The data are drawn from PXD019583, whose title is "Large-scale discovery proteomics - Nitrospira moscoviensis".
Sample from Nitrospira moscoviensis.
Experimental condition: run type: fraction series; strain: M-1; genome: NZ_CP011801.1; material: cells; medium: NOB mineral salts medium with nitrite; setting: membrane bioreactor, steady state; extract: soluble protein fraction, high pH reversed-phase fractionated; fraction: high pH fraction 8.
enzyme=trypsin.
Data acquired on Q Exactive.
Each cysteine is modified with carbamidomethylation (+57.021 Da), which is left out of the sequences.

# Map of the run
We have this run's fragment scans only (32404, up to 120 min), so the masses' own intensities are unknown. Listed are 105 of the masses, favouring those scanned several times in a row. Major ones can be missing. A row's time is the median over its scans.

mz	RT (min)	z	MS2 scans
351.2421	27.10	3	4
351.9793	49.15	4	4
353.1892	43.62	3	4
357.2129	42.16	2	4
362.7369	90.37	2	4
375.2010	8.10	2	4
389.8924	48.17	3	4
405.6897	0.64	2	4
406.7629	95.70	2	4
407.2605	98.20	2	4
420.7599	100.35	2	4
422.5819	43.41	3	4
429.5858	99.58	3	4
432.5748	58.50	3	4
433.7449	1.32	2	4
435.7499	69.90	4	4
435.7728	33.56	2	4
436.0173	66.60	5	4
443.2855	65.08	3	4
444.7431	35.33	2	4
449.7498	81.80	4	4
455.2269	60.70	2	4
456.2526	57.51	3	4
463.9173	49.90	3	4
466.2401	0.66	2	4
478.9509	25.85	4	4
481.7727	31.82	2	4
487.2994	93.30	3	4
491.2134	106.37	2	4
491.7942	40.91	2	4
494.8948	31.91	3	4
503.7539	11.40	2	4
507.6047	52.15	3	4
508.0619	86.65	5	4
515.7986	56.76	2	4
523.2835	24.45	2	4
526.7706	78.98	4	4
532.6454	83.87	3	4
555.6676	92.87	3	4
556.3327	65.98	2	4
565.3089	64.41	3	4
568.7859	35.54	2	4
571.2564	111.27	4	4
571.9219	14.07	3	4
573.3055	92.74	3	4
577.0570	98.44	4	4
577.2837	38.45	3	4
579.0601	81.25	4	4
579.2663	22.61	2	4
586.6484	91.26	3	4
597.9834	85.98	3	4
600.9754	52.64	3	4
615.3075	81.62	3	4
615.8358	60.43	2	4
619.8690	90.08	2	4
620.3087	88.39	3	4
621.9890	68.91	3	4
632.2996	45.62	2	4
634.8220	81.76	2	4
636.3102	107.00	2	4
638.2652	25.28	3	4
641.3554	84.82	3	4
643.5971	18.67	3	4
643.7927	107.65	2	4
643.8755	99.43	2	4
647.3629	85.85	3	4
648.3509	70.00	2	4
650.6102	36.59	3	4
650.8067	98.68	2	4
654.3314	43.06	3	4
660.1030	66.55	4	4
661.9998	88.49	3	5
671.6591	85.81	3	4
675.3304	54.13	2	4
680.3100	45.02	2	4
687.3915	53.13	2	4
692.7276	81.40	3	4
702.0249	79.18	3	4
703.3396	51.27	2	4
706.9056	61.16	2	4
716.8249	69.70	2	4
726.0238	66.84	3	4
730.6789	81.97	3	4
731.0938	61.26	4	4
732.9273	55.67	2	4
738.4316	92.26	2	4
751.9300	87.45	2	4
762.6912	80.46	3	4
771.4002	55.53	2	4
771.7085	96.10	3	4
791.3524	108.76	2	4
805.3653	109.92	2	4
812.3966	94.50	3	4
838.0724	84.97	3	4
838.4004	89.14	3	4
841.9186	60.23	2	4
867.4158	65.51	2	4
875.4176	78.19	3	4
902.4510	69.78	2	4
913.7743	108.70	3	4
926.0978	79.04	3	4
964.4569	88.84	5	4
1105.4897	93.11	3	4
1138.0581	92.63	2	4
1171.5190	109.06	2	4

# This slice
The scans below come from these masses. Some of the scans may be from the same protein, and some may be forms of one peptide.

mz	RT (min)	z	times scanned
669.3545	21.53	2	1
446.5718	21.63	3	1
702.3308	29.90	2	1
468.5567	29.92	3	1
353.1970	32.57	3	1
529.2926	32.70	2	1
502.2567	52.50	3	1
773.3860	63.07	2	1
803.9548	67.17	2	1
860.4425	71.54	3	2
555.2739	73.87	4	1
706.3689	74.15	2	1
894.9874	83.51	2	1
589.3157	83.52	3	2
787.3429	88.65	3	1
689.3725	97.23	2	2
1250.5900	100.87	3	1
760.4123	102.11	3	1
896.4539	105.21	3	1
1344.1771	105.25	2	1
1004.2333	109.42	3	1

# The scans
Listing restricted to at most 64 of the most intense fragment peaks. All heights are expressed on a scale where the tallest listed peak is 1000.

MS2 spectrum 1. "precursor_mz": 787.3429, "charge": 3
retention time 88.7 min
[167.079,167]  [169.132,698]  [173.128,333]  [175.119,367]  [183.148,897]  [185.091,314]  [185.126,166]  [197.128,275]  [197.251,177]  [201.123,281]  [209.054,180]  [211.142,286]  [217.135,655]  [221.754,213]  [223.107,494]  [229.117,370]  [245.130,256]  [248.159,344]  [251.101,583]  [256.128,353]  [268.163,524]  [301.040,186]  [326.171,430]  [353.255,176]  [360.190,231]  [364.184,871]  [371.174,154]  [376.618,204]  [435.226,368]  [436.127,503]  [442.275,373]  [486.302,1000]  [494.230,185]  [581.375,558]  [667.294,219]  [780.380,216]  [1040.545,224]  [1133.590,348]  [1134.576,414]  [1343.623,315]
Assigned peaks: none
Possible identities: not identified

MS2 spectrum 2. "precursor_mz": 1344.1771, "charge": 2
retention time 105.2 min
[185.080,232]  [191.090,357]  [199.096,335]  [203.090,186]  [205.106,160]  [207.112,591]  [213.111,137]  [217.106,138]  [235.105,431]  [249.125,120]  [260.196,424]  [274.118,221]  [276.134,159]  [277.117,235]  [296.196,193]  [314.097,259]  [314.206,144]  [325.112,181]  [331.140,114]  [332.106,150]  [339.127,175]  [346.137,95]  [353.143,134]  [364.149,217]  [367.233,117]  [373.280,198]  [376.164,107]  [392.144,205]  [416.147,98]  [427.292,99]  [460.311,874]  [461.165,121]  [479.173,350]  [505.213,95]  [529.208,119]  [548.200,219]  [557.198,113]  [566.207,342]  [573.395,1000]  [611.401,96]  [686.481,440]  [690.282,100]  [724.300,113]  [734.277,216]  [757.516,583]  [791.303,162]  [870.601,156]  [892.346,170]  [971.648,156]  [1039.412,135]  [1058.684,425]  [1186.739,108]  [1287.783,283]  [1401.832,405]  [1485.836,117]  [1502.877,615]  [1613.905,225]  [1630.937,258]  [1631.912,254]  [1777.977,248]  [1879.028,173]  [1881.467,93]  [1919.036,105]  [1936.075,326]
Assigned peaks:
y2 +IK 260.20
y3 +L 373.28
y4 +S 460.31
y5 +L 573.40
y6 +I 686.48
y7 +A 757.52
y8 +L 870.60
y9 +T 971.65
y10 +S 1058.68
y11 +Q 1186.74
y12 +T 1287.78
y13 +N 1401.83
y14 +T 1502.88
y15 +Q 1630.94
y17 +TF 1879.03
y18 +G 1936.08
b2 +SF 235.11
b3 +E 364.15
b4 +D 479.17
b5 +S 566.21
y14-NH3 1485.84
y15-NH3 1613.91
y18-NH3 1919.04
b3-H2O 346.14
b4-H2O 461.17
b5-H2O 548.20
b6-H2O 734.28
b7-H2O 791.30
b8-H2O 892.35
b9-H2O 1039.41
a2 207.11
SW internal 274.12
FQ internal 276.13
FE internal 277.12
ILS-H2O internal 296.20
EDS-H2O internal 314.10
ILS internal 314.21
SWG internal 331.14
EDS internal 332.11
FED internal 392.14
ILSL internal 427.29
Possible identities: {"SFEDSWGTFQTNTQSTLAILSLIK": "almost certain, 99%"}

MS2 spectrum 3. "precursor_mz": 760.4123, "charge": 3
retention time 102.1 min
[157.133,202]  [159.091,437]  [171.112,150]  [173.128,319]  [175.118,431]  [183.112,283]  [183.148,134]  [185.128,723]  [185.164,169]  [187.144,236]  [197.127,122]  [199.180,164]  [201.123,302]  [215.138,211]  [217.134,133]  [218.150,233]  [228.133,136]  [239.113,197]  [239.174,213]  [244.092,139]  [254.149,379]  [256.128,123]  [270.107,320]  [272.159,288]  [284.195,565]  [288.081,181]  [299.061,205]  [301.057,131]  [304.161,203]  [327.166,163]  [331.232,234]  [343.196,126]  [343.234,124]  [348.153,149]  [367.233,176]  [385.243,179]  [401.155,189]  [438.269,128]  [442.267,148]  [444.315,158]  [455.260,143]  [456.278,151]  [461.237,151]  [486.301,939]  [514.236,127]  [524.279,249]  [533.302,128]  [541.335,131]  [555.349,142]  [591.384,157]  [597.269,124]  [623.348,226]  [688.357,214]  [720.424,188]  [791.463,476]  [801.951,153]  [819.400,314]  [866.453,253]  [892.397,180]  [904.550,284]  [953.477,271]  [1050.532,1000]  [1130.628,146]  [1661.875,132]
Assigned peaks:
y2 +AK 218.15
y3 +L 331.23
y4 +L 444.32
y5 +F 591.38
y6 +E 720.42
y7 +A 791.46
y8 +L 904.55
b2 +IA 185.13
b3 +V 284.20
b6 +ITG 555.35
y2-NH3 201.12
a2 157.13
ITG-H2O internal 254.15
ITG internal 272.16
AEF internal 348.15
AVIT internal 385.24
LAEF internal 461.24
Possible identities: {"IAVITGVNGQDGSYLAEFLLAK": "highly likely, 85%"}

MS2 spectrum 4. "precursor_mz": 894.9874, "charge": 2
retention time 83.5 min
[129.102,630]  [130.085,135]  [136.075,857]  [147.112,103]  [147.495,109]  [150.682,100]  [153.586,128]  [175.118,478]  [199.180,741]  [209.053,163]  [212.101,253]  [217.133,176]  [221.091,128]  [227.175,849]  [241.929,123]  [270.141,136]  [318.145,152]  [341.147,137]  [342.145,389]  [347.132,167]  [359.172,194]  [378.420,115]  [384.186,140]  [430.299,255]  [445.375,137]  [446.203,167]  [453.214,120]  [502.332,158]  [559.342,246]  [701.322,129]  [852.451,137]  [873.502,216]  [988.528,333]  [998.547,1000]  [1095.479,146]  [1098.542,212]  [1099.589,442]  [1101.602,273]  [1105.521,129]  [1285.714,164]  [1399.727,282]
Assigned peaks:
y1 +K 147.11
y4 +GLL 430.30
y5 +E 559.34
y9 998.55
y10 +T 1099.59
y14 1399.73
b2 +IL 227.18
y1-H2O 129.10
y1-NH3 130.09
a2 199.18
YG internal 221.09
Imm-Y 136.08
Possible identities: {"ILYGGSVTPENVEGLLK": "almost certain, 99%"}

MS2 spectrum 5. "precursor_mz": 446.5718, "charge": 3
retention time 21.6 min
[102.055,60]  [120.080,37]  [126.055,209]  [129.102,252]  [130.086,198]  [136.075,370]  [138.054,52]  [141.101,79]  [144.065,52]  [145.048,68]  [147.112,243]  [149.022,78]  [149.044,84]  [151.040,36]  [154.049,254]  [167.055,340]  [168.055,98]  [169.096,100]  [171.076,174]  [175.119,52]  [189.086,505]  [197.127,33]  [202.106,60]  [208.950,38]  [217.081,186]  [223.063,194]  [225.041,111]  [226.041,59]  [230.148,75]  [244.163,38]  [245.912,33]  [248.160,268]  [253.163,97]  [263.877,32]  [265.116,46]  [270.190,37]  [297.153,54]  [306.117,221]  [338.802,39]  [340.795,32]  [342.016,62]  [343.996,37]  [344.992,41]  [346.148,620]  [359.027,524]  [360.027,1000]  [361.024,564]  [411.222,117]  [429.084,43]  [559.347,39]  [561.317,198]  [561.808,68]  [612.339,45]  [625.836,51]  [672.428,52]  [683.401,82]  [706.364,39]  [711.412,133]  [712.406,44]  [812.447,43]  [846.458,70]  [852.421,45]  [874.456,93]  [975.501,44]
Assigned peaks:
y1 +K 147.11
y2 +T 248.16
y3 +Y 411.22
y10++ 561.32
y11++ +E 625.84
b2 +SE 217.08
y1-H2O 129.10
y1-NH3 130.09
y2-H2O 230.15
a2 189.09
Imm-E 102.06
Imm-Y 136.08
Possible identities: {"SELRPTGSVYTK": "highly likely, 90%"}

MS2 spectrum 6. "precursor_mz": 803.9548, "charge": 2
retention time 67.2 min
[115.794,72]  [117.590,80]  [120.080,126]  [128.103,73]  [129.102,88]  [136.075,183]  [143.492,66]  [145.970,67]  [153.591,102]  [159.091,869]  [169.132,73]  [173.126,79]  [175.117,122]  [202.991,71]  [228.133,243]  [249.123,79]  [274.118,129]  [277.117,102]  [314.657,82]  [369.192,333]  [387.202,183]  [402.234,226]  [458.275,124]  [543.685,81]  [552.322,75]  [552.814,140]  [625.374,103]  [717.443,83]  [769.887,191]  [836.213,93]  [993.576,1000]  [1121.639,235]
Assigned peaks:
y1 +R 175.12
y5 625.37
y9 993.58
y10 +Q 1121.64
b3 +LSW 387.20
y10-H2O++ 552.32
y10-NH3++ 552.81
b3-H2O 369.19
a2 173.13
VQ internal 228.13
SW internal 274.12
Imm-W 159.09
Possible identities: {"LSWVQPASIHLTVR": "highly likely, 90%"}

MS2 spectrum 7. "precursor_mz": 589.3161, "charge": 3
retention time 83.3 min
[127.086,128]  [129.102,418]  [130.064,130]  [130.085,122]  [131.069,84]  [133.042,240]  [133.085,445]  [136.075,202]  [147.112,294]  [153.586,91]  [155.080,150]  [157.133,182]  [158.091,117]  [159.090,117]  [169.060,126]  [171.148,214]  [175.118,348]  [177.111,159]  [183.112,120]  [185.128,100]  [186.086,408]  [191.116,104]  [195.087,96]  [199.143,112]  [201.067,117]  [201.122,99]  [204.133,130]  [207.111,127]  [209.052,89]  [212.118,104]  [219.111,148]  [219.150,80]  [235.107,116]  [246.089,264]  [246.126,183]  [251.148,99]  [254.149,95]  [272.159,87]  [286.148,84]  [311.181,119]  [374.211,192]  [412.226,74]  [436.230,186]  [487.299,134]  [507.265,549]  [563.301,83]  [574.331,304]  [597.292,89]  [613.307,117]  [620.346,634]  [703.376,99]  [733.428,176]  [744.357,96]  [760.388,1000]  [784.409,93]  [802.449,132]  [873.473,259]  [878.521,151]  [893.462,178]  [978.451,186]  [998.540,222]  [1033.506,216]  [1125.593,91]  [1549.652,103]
Assigned peaks:
y1 +R 175.12
y3 +AQ 374.21
y4 +L 487.30
y5 +S 574.33
y6 +E 703.38
y7 +G 760.39
y8 +I 873.47
y9 +C 1033.51
b2 +HG 195.09
b4 +LQ 436.23
b5 +A 507.27
b6 +I 620.35
b7 +L 733.43
b8 +C 893.46
y1-NH3 158.09
y2-NH3 286.15
SLA-H2O internal 254.15
SLA internal 272.16
Imm-C(cam) 133.04
Possible identities: {"HGLQAILCIGESLAQR": "almost certain, 99%"}

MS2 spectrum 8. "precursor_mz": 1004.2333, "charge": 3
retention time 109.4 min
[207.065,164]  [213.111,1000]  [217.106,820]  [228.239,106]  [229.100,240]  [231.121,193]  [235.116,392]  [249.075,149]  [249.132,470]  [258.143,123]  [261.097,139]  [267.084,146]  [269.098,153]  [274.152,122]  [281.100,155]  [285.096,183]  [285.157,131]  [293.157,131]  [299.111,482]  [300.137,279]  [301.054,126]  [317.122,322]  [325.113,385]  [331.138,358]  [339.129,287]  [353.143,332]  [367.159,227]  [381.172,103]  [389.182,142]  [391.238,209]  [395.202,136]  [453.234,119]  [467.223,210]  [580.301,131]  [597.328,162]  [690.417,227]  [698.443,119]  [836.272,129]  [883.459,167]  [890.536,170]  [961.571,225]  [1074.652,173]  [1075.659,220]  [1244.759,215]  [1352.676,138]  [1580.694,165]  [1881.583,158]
Assigned peaks:
y3 +LMK 391.24
y6 +SLV 690.42
y8 +VT 890.54
y9 +A 961.57
y10 +L 1074.65
y12 +GI 1244.76
b3 +QVG 285.16
b6 +QAI 597.33
b10 883.46
b4-H2O 395.20
b5-NH3 467.22
b6-NH3 580.30
y10 iso1 1075.66
Possible identities: {"QVGQAIAASGILDQPMALGILAVTSLVLMK selected as M+2": "highly likely, 90%"}

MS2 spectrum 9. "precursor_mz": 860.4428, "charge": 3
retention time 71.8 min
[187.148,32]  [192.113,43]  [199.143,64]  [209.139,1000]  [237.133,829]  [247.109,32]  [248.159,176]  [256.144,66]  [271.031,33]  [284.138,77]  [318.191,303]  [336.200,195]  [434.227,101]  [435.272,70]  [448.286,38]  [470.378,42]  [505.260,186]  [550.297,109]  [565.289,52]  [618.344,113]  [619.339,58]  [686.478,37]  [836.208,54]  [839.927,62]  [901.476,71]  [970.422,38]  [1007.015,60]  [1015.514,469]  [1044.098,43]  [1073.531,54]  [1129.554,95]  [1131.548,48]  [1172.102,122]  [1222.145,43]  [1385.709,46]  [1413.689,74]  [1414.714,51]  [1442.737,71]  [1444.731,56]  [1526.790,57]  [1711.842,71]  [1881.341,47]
Assigned peaks:
y2 +TK 248.16
y4 +DA 434.23
y5 +A 505.26
y6 +L 618.34
y8 +PW 901.48
y9 +N 1015.51
y13 1413.69
y21++ 1172.10
b2 +HV 237.13
b3 +V 336.20
b4 +V 435.27
b5 +D 550.30
b15++ 839.93
y18-NH3++ 1007.02
b3-H2O 318.19
a2 209.14
VV internal 199.14
PW-CO internal 256.14
PW internal 284.14
Possible identities: {"HVVVDPSLYRPAETNPWLADATK": "almost certain, 99%"}

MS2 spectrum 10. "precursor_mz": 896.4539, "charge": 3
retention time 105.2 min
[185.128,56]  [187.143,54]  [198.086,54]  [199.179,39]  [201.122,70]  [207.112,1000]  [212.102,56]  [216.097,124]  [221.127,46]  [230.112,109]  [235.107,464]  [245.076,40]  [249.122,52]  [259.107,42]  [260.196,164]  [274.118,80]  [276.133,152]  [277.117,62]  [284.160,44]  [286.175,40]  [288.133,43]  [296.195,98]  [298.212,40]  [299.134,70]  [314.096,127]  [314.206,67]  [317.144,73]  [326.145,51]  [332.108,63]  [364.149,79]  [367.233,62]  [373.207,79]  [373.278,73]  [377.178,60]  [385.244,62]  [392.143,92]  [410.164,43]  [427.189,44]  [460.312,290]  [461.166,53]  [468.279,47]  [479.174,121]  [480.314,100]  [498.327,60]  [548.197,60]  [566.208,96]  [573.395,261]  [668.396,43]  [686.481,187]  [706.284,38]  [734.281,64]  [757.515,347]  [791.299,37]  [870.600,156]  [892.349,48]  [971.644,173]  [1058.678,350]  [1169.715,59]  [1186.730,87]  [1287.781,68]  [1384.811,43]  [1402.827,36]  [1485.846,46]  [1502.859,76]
The same neutral mass as scan 2, at another charge and at about the same time. The peaks in common include that scan's y6, y7, y8, y9, y10, y11, y12 and y14.
Assigned peaks:
y2 +IK 260.20
y3 +L 373.28
y3++ 187.14
y4 +S 460.31
y5 +L 573.40
y6 +I 686.48
y7 +A 757.52
y8 +L 870.60
y9 +T 971.64
y10 +S 1058.68
y11 +Q 1186.73
y12 +T 1287.78
y14 +TN 1502.86
b2 +SF 235.11
b3 +E 364.15
b4 +D 479.17
b5 +S 566.21
y11-NH3 1169.72
y14-NH3 1485.85
b4-H2O 461.17
b5-H2O 548.20
b6-H2O 734.28
b7-H2O 791.30
b8-H2O 892.35
a2 207.11
LA internal 185.13
TN-H2O internal 198.09
LS internal 201.12
QT-H2O internal 212.10
TN internal 216.10
TF-CO internal 221.13
QT internal 230.11
ED internal 245.08
TF internal 249.12
FE-H2O internal 259.11
SW internal 274.12
FQ internal 276.13
FE internal 277.12
TLA internal 286.18
ILS-H2O internal 296.20
LAI internal 298.21
TNT-H2O internal 299.13
EDS-H2O internal 314.10
ILS internal 314.21
TNT internal 317.14
EDS internal 332.11
STLA internal 373.21
TFQ internal 377.18
AILS internal 385.24
FED internal 392.14
Possible identities: {"SFEDSWGTFQTNTQSTLAILSLIK": "almost certain, 99%"}

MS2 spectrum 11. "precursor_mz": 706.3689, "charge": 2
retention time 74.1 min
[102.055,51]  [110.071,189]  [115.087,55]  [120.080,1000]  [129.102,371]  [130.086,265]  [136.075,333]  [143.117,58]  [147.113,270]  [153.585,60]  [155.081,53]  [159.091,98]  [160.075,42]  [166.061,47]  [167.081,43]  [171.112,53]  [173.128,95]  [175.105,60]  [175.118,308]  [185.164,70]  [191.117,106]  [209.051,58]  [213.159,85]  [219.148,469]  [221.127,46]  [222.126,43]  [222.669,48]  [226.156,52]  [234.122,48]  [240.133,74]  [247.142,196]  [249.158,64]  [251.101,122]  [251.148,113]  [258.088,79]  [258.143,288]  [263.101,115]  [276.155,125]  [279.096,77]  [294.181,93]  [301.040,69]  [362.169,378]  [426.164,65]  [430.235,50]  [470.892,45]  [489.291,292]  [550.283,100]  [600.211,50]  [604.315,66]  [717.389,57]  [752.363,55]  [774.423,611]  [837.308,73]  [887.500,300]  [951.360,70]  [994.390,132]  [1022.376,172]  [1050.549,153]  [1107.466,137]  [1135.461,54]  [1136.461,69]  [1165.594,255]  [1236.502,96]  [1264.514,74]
Assigned peaks:
y1 +R 175.12
y3 +WK 489.29
y4 +D 604.32
y6 +GL 774.42
y7 +L 887.50
y9 +DY 1165.59
b2 +VF 247.14
b3 +D 362.17
a2 219.15
LG-CO internal 143.12
LG internal 171.11
DY-CO internal 251.10
FD internal 263.10
DY internal 279.10
FDY internal 426.16
Imm-F 120.08
Imm-Y 136.08
Imm-W 159.09
Possible identities: {"VFDYLGLDWKR": "almost certain, 99%"}

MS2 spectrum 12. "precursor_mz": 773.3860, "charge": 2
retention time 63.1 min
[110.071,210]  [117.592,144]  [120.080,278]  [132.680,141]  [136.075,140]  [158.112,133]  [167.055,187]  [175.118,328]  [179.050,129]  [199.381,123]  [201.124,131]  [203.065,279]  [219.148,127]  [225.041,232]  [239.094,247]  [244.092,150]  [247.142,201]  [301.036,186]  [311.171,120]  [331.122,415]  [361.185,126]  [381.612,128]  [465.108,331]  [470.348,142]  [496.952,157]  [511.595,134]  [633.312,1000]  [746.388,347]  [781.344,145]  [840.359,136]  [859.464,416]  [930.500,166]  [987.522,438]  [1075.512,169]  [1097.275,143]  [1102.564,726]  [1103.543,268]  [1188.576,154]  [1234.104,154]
Assigned peaks:
y1 +R 175.12
y6 633.31
y7 +I 746.39
y8 +L 859.46
y9 +A 930.50
y10 +G 987.52
y11 +D 1102.56
b2 +SD 203.07
b3 +Q 331.12
DQ internal 244.09
Possible identities: {"SDQIDGALIGGACLR": "almost certain, 99%"}

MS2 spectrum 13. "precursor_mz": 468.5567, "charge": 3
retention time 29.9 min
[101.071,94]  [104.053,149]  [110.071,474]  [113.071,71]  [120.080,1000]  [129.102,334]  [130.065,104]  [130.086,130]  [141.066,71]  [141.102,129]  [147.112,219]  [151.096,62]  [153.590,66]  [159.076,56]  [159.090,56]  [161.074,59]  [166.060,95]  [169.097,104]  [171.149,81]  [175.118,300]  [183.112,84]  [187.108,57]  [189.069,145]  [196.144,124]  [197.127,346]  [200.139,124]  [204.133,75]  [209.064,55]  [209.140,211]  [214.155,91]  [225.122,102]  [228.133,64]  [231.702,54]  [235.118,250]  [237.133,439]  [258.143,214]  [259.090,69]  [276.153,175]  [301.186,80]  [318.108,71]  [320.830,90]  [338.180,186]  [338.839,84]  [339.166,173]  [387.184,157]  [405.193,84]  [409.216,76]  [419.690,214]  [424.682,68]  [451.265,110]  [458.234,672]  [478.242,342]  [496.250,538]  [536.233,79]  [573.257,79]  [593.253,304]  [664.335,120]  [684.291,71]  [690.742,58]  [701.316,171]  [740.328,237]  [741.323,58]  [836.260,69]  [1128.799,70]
Assigned peaks:
y1 +K 147.11
y2 +E 276.15
y3 +E 405.19
y4 +M 536.23
y5 +G 593.25
y6 +F 740.33
b2 +HV 237.13
b3 +T 338.18
b4 +A 409.22
b5 +S 496.25
b7 +PA 664.34
y1-H2O 129.10
y1-NH3 130.09
y2-H2O 258.14
y2-NH3++ 130.07
y3-H2O 387.18
b5-H2O 478.24
a2 209.14
AS-H2O internal 141.07
PA-CO internal 141.10
AS internal 159.08
GM-CO internal 161.07
PA internal 169.10
GM internal 189.07
EE internal 259.09
GME internal 318.11
Imm-M 104.05
Imm-H 110.07
Imm-F 120.08
Possible identities: {"HVTASPAFGMEEK": "almost certain, 99%"}

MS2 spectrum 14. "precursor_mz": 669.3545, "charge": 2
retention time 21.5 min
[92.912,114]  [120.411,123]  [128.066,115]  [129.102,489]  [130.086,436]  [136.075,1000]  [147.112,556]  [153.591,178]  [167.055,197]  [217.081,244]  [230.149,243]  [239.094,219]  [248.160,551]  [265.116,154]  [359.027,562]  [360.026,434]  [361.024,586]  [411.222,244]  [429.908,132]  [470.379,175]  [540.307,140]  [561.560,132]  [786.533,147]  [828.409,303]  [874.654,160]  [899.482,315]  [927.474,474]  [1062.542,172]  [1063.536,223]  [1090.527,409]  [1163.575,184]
The same neutral mass as scan 5, at another charge and at about the same time. Recurring here: scan 5's b2, y1, y2 and y3.
Assigned peaks:
y1 +K 147.11
y2 +T 248.16
y3 +Y 411.22
b2 +SE 217.08
b8 828.41
b9 +V 927.47
y1-H2O 129.10
y1-NH3 130.09
y2-H2O 230.15
YT internal 265.12
Imm-Y 136.08
Possible identities: {"SELRPTGSVYTK": "highly likely, 90%"}

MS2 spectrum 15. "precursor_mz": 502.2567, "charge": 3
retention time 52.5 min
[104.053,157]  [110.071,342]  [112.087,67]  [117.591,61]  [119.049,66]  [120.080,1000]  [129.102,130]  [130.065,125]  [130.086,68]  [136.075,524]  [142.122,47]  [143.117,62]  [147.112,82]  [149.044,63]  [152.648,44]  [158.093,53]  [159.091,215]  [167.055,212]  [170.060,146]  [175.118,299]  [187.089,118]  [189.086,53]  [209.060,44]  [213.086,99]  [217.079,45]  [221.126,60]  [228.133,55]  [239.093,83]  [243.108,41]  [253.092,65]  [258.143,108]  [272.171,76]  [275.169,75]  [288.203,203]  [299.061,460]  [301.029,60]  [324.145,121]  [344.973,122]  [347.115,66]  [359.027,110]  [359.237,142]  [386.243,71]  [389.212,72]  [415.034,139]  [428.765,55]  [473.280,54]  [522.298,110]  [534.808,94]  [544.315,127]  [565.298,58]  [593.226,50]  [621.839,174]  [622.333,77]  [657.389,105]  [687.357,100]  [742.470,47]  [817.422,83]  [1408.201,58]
Assigned peaks:
y1 +R 175.12
y6++ 386.24
y9++ +END 565.30
y10++ +I 621.84
y11++ +M 687.36
y1-NH3 158.09
Imm-M 104.05
Imm-R-NH3 112.09
Possible identities: {"MMIENDLEVVRR": "highly likely, 90%"}

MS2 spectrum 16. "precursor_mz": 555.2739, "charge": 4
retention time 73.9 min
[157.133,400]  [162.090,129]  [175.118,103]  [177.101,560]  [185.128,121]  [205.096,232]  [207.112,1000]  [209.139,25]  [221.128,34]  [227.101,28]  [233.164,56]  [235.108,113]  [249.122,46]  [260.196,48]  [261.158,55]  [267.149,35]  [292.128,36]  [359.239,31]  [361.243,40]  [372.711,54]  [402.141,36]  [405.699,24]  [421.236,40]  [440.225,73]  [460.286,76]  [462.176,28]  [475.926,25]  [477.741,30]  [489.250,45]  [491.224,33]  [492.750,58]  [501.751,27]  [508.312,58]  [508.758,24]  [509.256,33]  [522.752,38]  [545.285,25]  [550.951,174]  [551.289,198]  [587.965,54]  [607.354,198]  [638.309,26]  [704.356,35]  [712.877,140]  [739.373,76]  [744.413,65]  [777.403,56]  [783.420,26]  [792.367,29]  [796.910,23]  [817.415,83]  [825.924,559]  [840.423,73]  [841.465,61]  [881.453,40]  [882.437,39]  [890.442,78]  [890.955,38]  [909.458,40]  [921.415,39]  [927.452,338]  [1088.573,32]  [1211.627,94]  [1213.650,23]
Assigned peaks:
y1 +R 175.12
y3 +LA 359.24
y4 +T 460.29
y5 +F 607.35
y6 +H 744.41
y6++ 372.71
y7 +P 841.47
y7++ 421.24
y10 +PWS 1211.63
y12++ +GR 712.88
y13++ +E 777.40
y14++ +P 825.92
y14+++ 550.95
y15++ +E 890.44
b2 +SF 235.11
b3 +G 292.13
y14-NH3++ 817.42
b16-H2O++ 921.42
a2 207.11
LA-CO internal 157.13
FG-CO internal 177.10
LA internal 185.13
FG internal 205.10
FT-CO internal 221.13
EP internal 227.10
FT internal 249.12
PEGR internal 440.23
y14+++ iso1 551.29
Possible identities: {"SFGFEPEGRPWSPHFTLAR": "almost certain, 99%"}

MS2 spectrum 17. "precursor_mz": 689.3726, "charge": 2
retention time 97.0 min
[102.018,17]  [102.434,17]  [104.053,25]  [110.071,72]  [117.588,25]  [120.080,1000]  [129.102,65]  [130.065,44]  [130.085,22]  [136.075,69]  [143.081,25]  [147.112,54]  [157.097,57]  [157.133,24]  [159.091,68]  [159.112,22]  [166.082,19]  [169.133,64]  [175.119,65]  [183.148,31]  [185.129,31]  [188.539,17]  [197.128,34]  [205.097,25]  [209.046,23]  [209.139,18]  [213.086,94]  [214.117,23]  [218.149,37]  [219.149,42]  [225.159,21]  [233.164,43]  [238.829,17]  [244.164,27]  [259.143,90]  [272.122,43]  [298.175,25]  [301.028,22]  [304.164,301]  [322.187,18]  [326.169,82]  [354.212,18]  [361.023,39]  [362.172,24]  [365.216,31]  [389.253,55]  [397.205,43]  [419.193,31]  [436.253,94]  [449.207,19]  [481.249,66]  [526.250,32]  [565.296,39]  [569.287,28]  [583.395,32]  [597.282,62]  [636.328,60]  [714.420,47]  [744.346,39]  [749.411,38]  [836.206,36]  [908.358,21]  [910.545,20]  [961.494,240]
Assigned peaks:
y1 +K 147.11
y2 +A 218.15
y3 +F 365.22
y4 +A 436.25
y5 +E 565.30
y6 +A 636.33
y7 +I 749.41
y9 +PD 961.49
y9++ 481.25
b2 +VG 157.10
b3 +F 304.16
y1-NH3 130.09
a2 129.10
IA-CO internal 157.13
IA internal 185.13
GF internal 205.10
PD internal 213.09
AEA internal 272.12
LPD internal 326.17
PDIA internal 397.21
AEAF internal 419.19
PDIAE internal 526.25
PDIAEA internal 597.28
Imm-F 120.08
Possible identities: {"VGFLPDIAEAFAK": "almost certain, 99%"}

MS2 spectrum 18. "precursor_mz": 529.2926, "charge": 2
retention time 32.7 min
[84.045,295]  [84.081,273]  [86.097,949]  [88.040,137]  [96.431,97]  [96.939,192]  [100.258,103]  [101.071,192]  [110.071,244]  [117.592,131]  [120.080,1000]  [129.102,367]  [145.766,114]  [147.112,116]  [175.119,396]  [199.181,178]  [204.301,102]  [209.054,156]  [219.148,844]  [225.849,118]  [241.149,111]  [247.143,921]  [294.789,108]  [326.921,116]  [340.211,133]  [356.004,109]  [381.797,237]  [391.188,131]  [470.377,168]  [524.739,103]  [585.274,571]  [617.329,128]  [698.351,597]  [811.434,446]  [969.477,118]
Assigned peaks:
y1 +R 175.12
y3 +SE 391.19
y5 +GH 585.27
y6 +L 698.35
y7 +I 811.43
b2 +FV 247.14
a2 219.15
Imm-E-H2O 84.05
Imm-L/I 86.10
Imm-H 110.07
Imm-F 120.08
Possible identities: {"FVILGHSER": "almost certain, 99%"}

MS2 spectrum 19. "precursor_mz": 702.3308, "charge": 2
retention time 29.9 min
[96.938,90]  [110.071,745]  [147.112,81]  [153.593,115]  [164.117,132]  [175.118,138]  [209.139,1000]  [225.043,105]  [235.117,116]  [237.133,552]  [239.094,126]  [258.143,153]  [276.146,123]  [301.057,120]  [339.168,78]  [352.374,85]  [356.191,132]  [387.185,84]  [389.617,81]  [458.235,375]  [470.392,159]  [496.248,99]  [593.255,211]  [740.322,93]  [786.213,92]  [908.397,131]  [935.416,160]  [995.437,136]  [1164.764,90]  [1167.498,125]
The same neutral mass as scan 13, at another charge and at about the same time. The peaks in common include that scan's b2, b5, y1, y5 and y6.
Assigned peaks:
y1 +K 147.11
y5 593.26
y6 +F 740.32
y9 +SPA 995.44
b2 +HV 237.13
b5 +TAS 496.25
y2-H2O 258.14
y3-H2O 387.19
a2 209.14
Imm-H 110.07
Possible identities: {"HVTASPAFGMEEK": "almost certain, 99%"}

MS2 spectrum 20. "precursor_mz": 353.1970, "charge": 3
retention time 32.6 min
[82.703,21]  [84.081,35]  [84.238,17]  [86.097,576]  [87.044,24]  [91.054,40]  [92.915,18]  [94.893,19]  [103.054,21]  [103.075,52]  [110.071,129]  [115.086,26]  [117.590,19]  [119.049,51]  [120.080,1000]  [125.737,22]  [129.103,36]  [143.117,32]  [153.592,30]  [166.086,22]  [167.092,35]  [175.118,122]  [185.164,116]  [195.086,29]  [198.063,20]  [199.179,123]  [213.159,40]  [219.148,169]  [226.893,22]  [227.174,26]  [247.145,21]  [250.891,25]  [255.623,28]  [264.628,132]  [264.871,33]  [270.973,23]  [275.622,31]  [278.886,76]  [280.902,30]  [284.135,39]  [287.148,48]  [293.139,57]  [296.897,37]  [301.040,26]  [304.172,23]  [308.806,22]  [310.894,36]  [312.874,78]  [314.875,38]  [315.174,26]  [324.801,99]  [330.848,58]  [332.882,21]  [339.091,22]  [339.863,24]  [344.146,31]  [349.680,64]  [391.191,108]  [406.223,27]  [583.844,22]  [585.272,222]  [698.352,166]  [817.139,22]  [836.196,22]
Same neutral mass as scan 18, in a different charge state and at about the same time. Recurring here: scan 18's b2, y1, y3, y5 and y6.
Assigned peaks:
y1 +R 175.12
y3 +SE 391.19
y4++ +H 264.63
y5 +G 585.27
y5++ 293.14
y6 +L 698.35
y6++ 349.68
y7++ +I 406.22
y8+++ +V 304.17
b2 +FV 247.15
y4-H2O++ 255.62
y5-H2O++ 284.14
a2 219.15
GH-CO internal 167.09
VI-CO internal 185.16
GH internal 195.09
IL-CO internal 199.18
VI internal 213.16
IL internal 227.17
Imm-L/I 86.10
Imm-H 110.07
Imm-F 120.08
Possible identities: {"FVILGHSER": "almost certain, 99%"}

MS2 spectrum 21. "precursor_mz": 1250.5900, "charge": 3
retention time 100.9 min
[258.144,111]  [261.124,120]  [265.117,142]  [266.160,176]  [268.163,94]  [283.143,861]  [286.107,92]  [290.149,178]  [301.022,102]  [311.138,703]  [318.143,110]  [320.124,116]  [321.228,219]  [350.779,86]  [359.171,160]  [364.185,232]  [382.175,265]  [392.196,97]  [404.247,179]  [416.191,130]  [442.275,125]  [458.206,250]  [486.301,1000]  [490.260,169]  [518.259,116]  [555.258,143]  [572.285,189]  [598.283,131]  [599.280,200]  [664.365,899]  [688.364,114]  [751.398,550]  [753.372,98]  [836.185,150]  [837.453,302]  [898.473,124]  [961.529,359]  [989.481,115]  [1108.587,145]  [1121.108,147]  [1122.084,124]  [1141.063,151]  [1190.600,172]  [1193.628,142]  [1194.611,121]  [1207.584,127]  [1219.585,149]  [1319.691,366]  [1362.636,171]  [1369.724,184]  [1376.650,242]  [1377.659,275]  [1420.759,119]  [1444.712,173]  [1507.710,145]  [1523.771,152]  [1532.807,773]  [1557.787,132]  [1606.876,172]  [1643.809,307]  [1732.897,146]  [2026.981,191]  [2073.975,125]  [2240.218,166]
Assigned peaks:
y4 404.25
y6 +PY 664.37
y7 +S 751.40
y9 +PI 961.53
y12 +PFN 1319.69
y13 +T 1420.76
y14 +H 1557.79
b2 +FY 311.14
b3 +F 458.21
a2 283.14
GIS internal 258.14
FAA internal 290.15
PYG internal 318.14
FGD internal 320.12
PFN internal 359.17
YFA internal 382.18
PYGIS internal 518.26
Possible identities: {"FYFAASSELFGDAVESPQNEHTPFNPISPYGISK selected as M+3": "about even, 50%", "FYFAASSELFGDAVESPQN[+0.9840]EHTPFNPISPYGISK selected as M+2": "less likely, 30%", "FYFAASSELFGDAVESPQ[+0.9840]NEHTPFNPISPYGISK selected as M+2": "less likely, 10%"}
Deamidation and a 13C precursor both add about 1 Da.

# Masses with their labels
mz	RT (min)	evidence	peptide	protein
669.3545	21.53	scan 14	SELRPTGSVYTK	RNA 2',3'-cyclic phosphodiesterase (A0A0K2GEC6)
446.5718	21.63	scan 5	SELRPTGSVYTK	RNA 2',3'-cyclic phosphodiesterase (A0A0K2GEC6)
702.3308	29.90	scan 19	HVTASPAFGMEEK	atpH
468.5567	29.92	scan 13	HVTASPAFGMEEK	atpH
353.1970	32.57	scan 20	FVILGHSER	tpiA
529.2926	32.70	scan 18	FVILGHSER	tpiA
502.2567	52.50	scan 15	MMIENDLEVVRR	MUR
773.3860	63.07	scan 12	SDQIDGALIGGACLR	tpiA
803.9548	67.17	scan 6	LSWVQPASIHLTVR	RNA 2',3'-cyclic phosphodiesterase (A0A0K2GEC6)
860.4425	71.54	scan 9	HVVVDPSLYRPAETNPWLADATK	MUR
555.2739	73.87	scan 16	SFGFEPEGRPWSPHFTLAR	RNA 2',3'-cyclic phosphodiesterase (A0A0K2GEC6)
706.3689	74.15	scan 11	VFDYLGLDWKR	MUR
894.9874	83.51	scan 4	ILYGGSVTPENVEGLLK	tpiA
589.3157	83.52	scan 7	HGLQAILCIGESLAQR	tpiA
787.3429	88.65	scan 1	unlabelled	-
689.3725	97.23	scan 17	VGFLPDIAEAFAK	atpH
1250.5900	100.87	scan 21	FYFAASSELFGDAVESPQNEHTPFNPISPYGISK selected as M+3 (uncertain)	MUR
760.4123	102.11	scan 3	IAVITGVNGQDGSYLAEFLLAK	MUR
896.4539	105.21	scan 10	SFEDSWGTFQTNTQSTLAILSLIK	MUR
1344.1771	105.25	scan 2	SFEDSWGTFQTNTQSTLAILSLIK	MUR
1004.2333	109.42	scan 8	QVGQAIAASGILDQPMALGILAVTSLVLMK selected as M+2	RNA 2',3'-cyclic phosphodiesterase (A0A0K2GEC6)

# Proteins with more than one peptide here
- Scans 2, 3, 9, 10, 11, 15 and 21: 6 peptides of GDP-mannose 4,6-dehydratase (MUR, A0A0K2GG12). These scans cover residues 7-28, 98-121, 129-162, 267-300 and 319-330 of its 342 residues.
- Scans 4, 7, 12, 18 and 20: 4 peptides of Triosephosphate isomerase (tpiA, A0A0K2G987). These scans cover residues 91-99, 120-135 and 209-240 of its 258 residues.
- Scans 5, 6, 8, 14 and 16: 4 peptides of RNA 2',3'-cyclic phosphodiesterase (NITMOv2_2524, A0A0K2GEC6). These scans cover residues 39-52, 128-146 and 153-194 of its 204 residues.
- Scans 13, 17 and 19: 2 peptides of ATP synthase subunit delta (atpH, A0A0K2G789). These scans cover residues 64-76 and 106-118 of its 198 residues.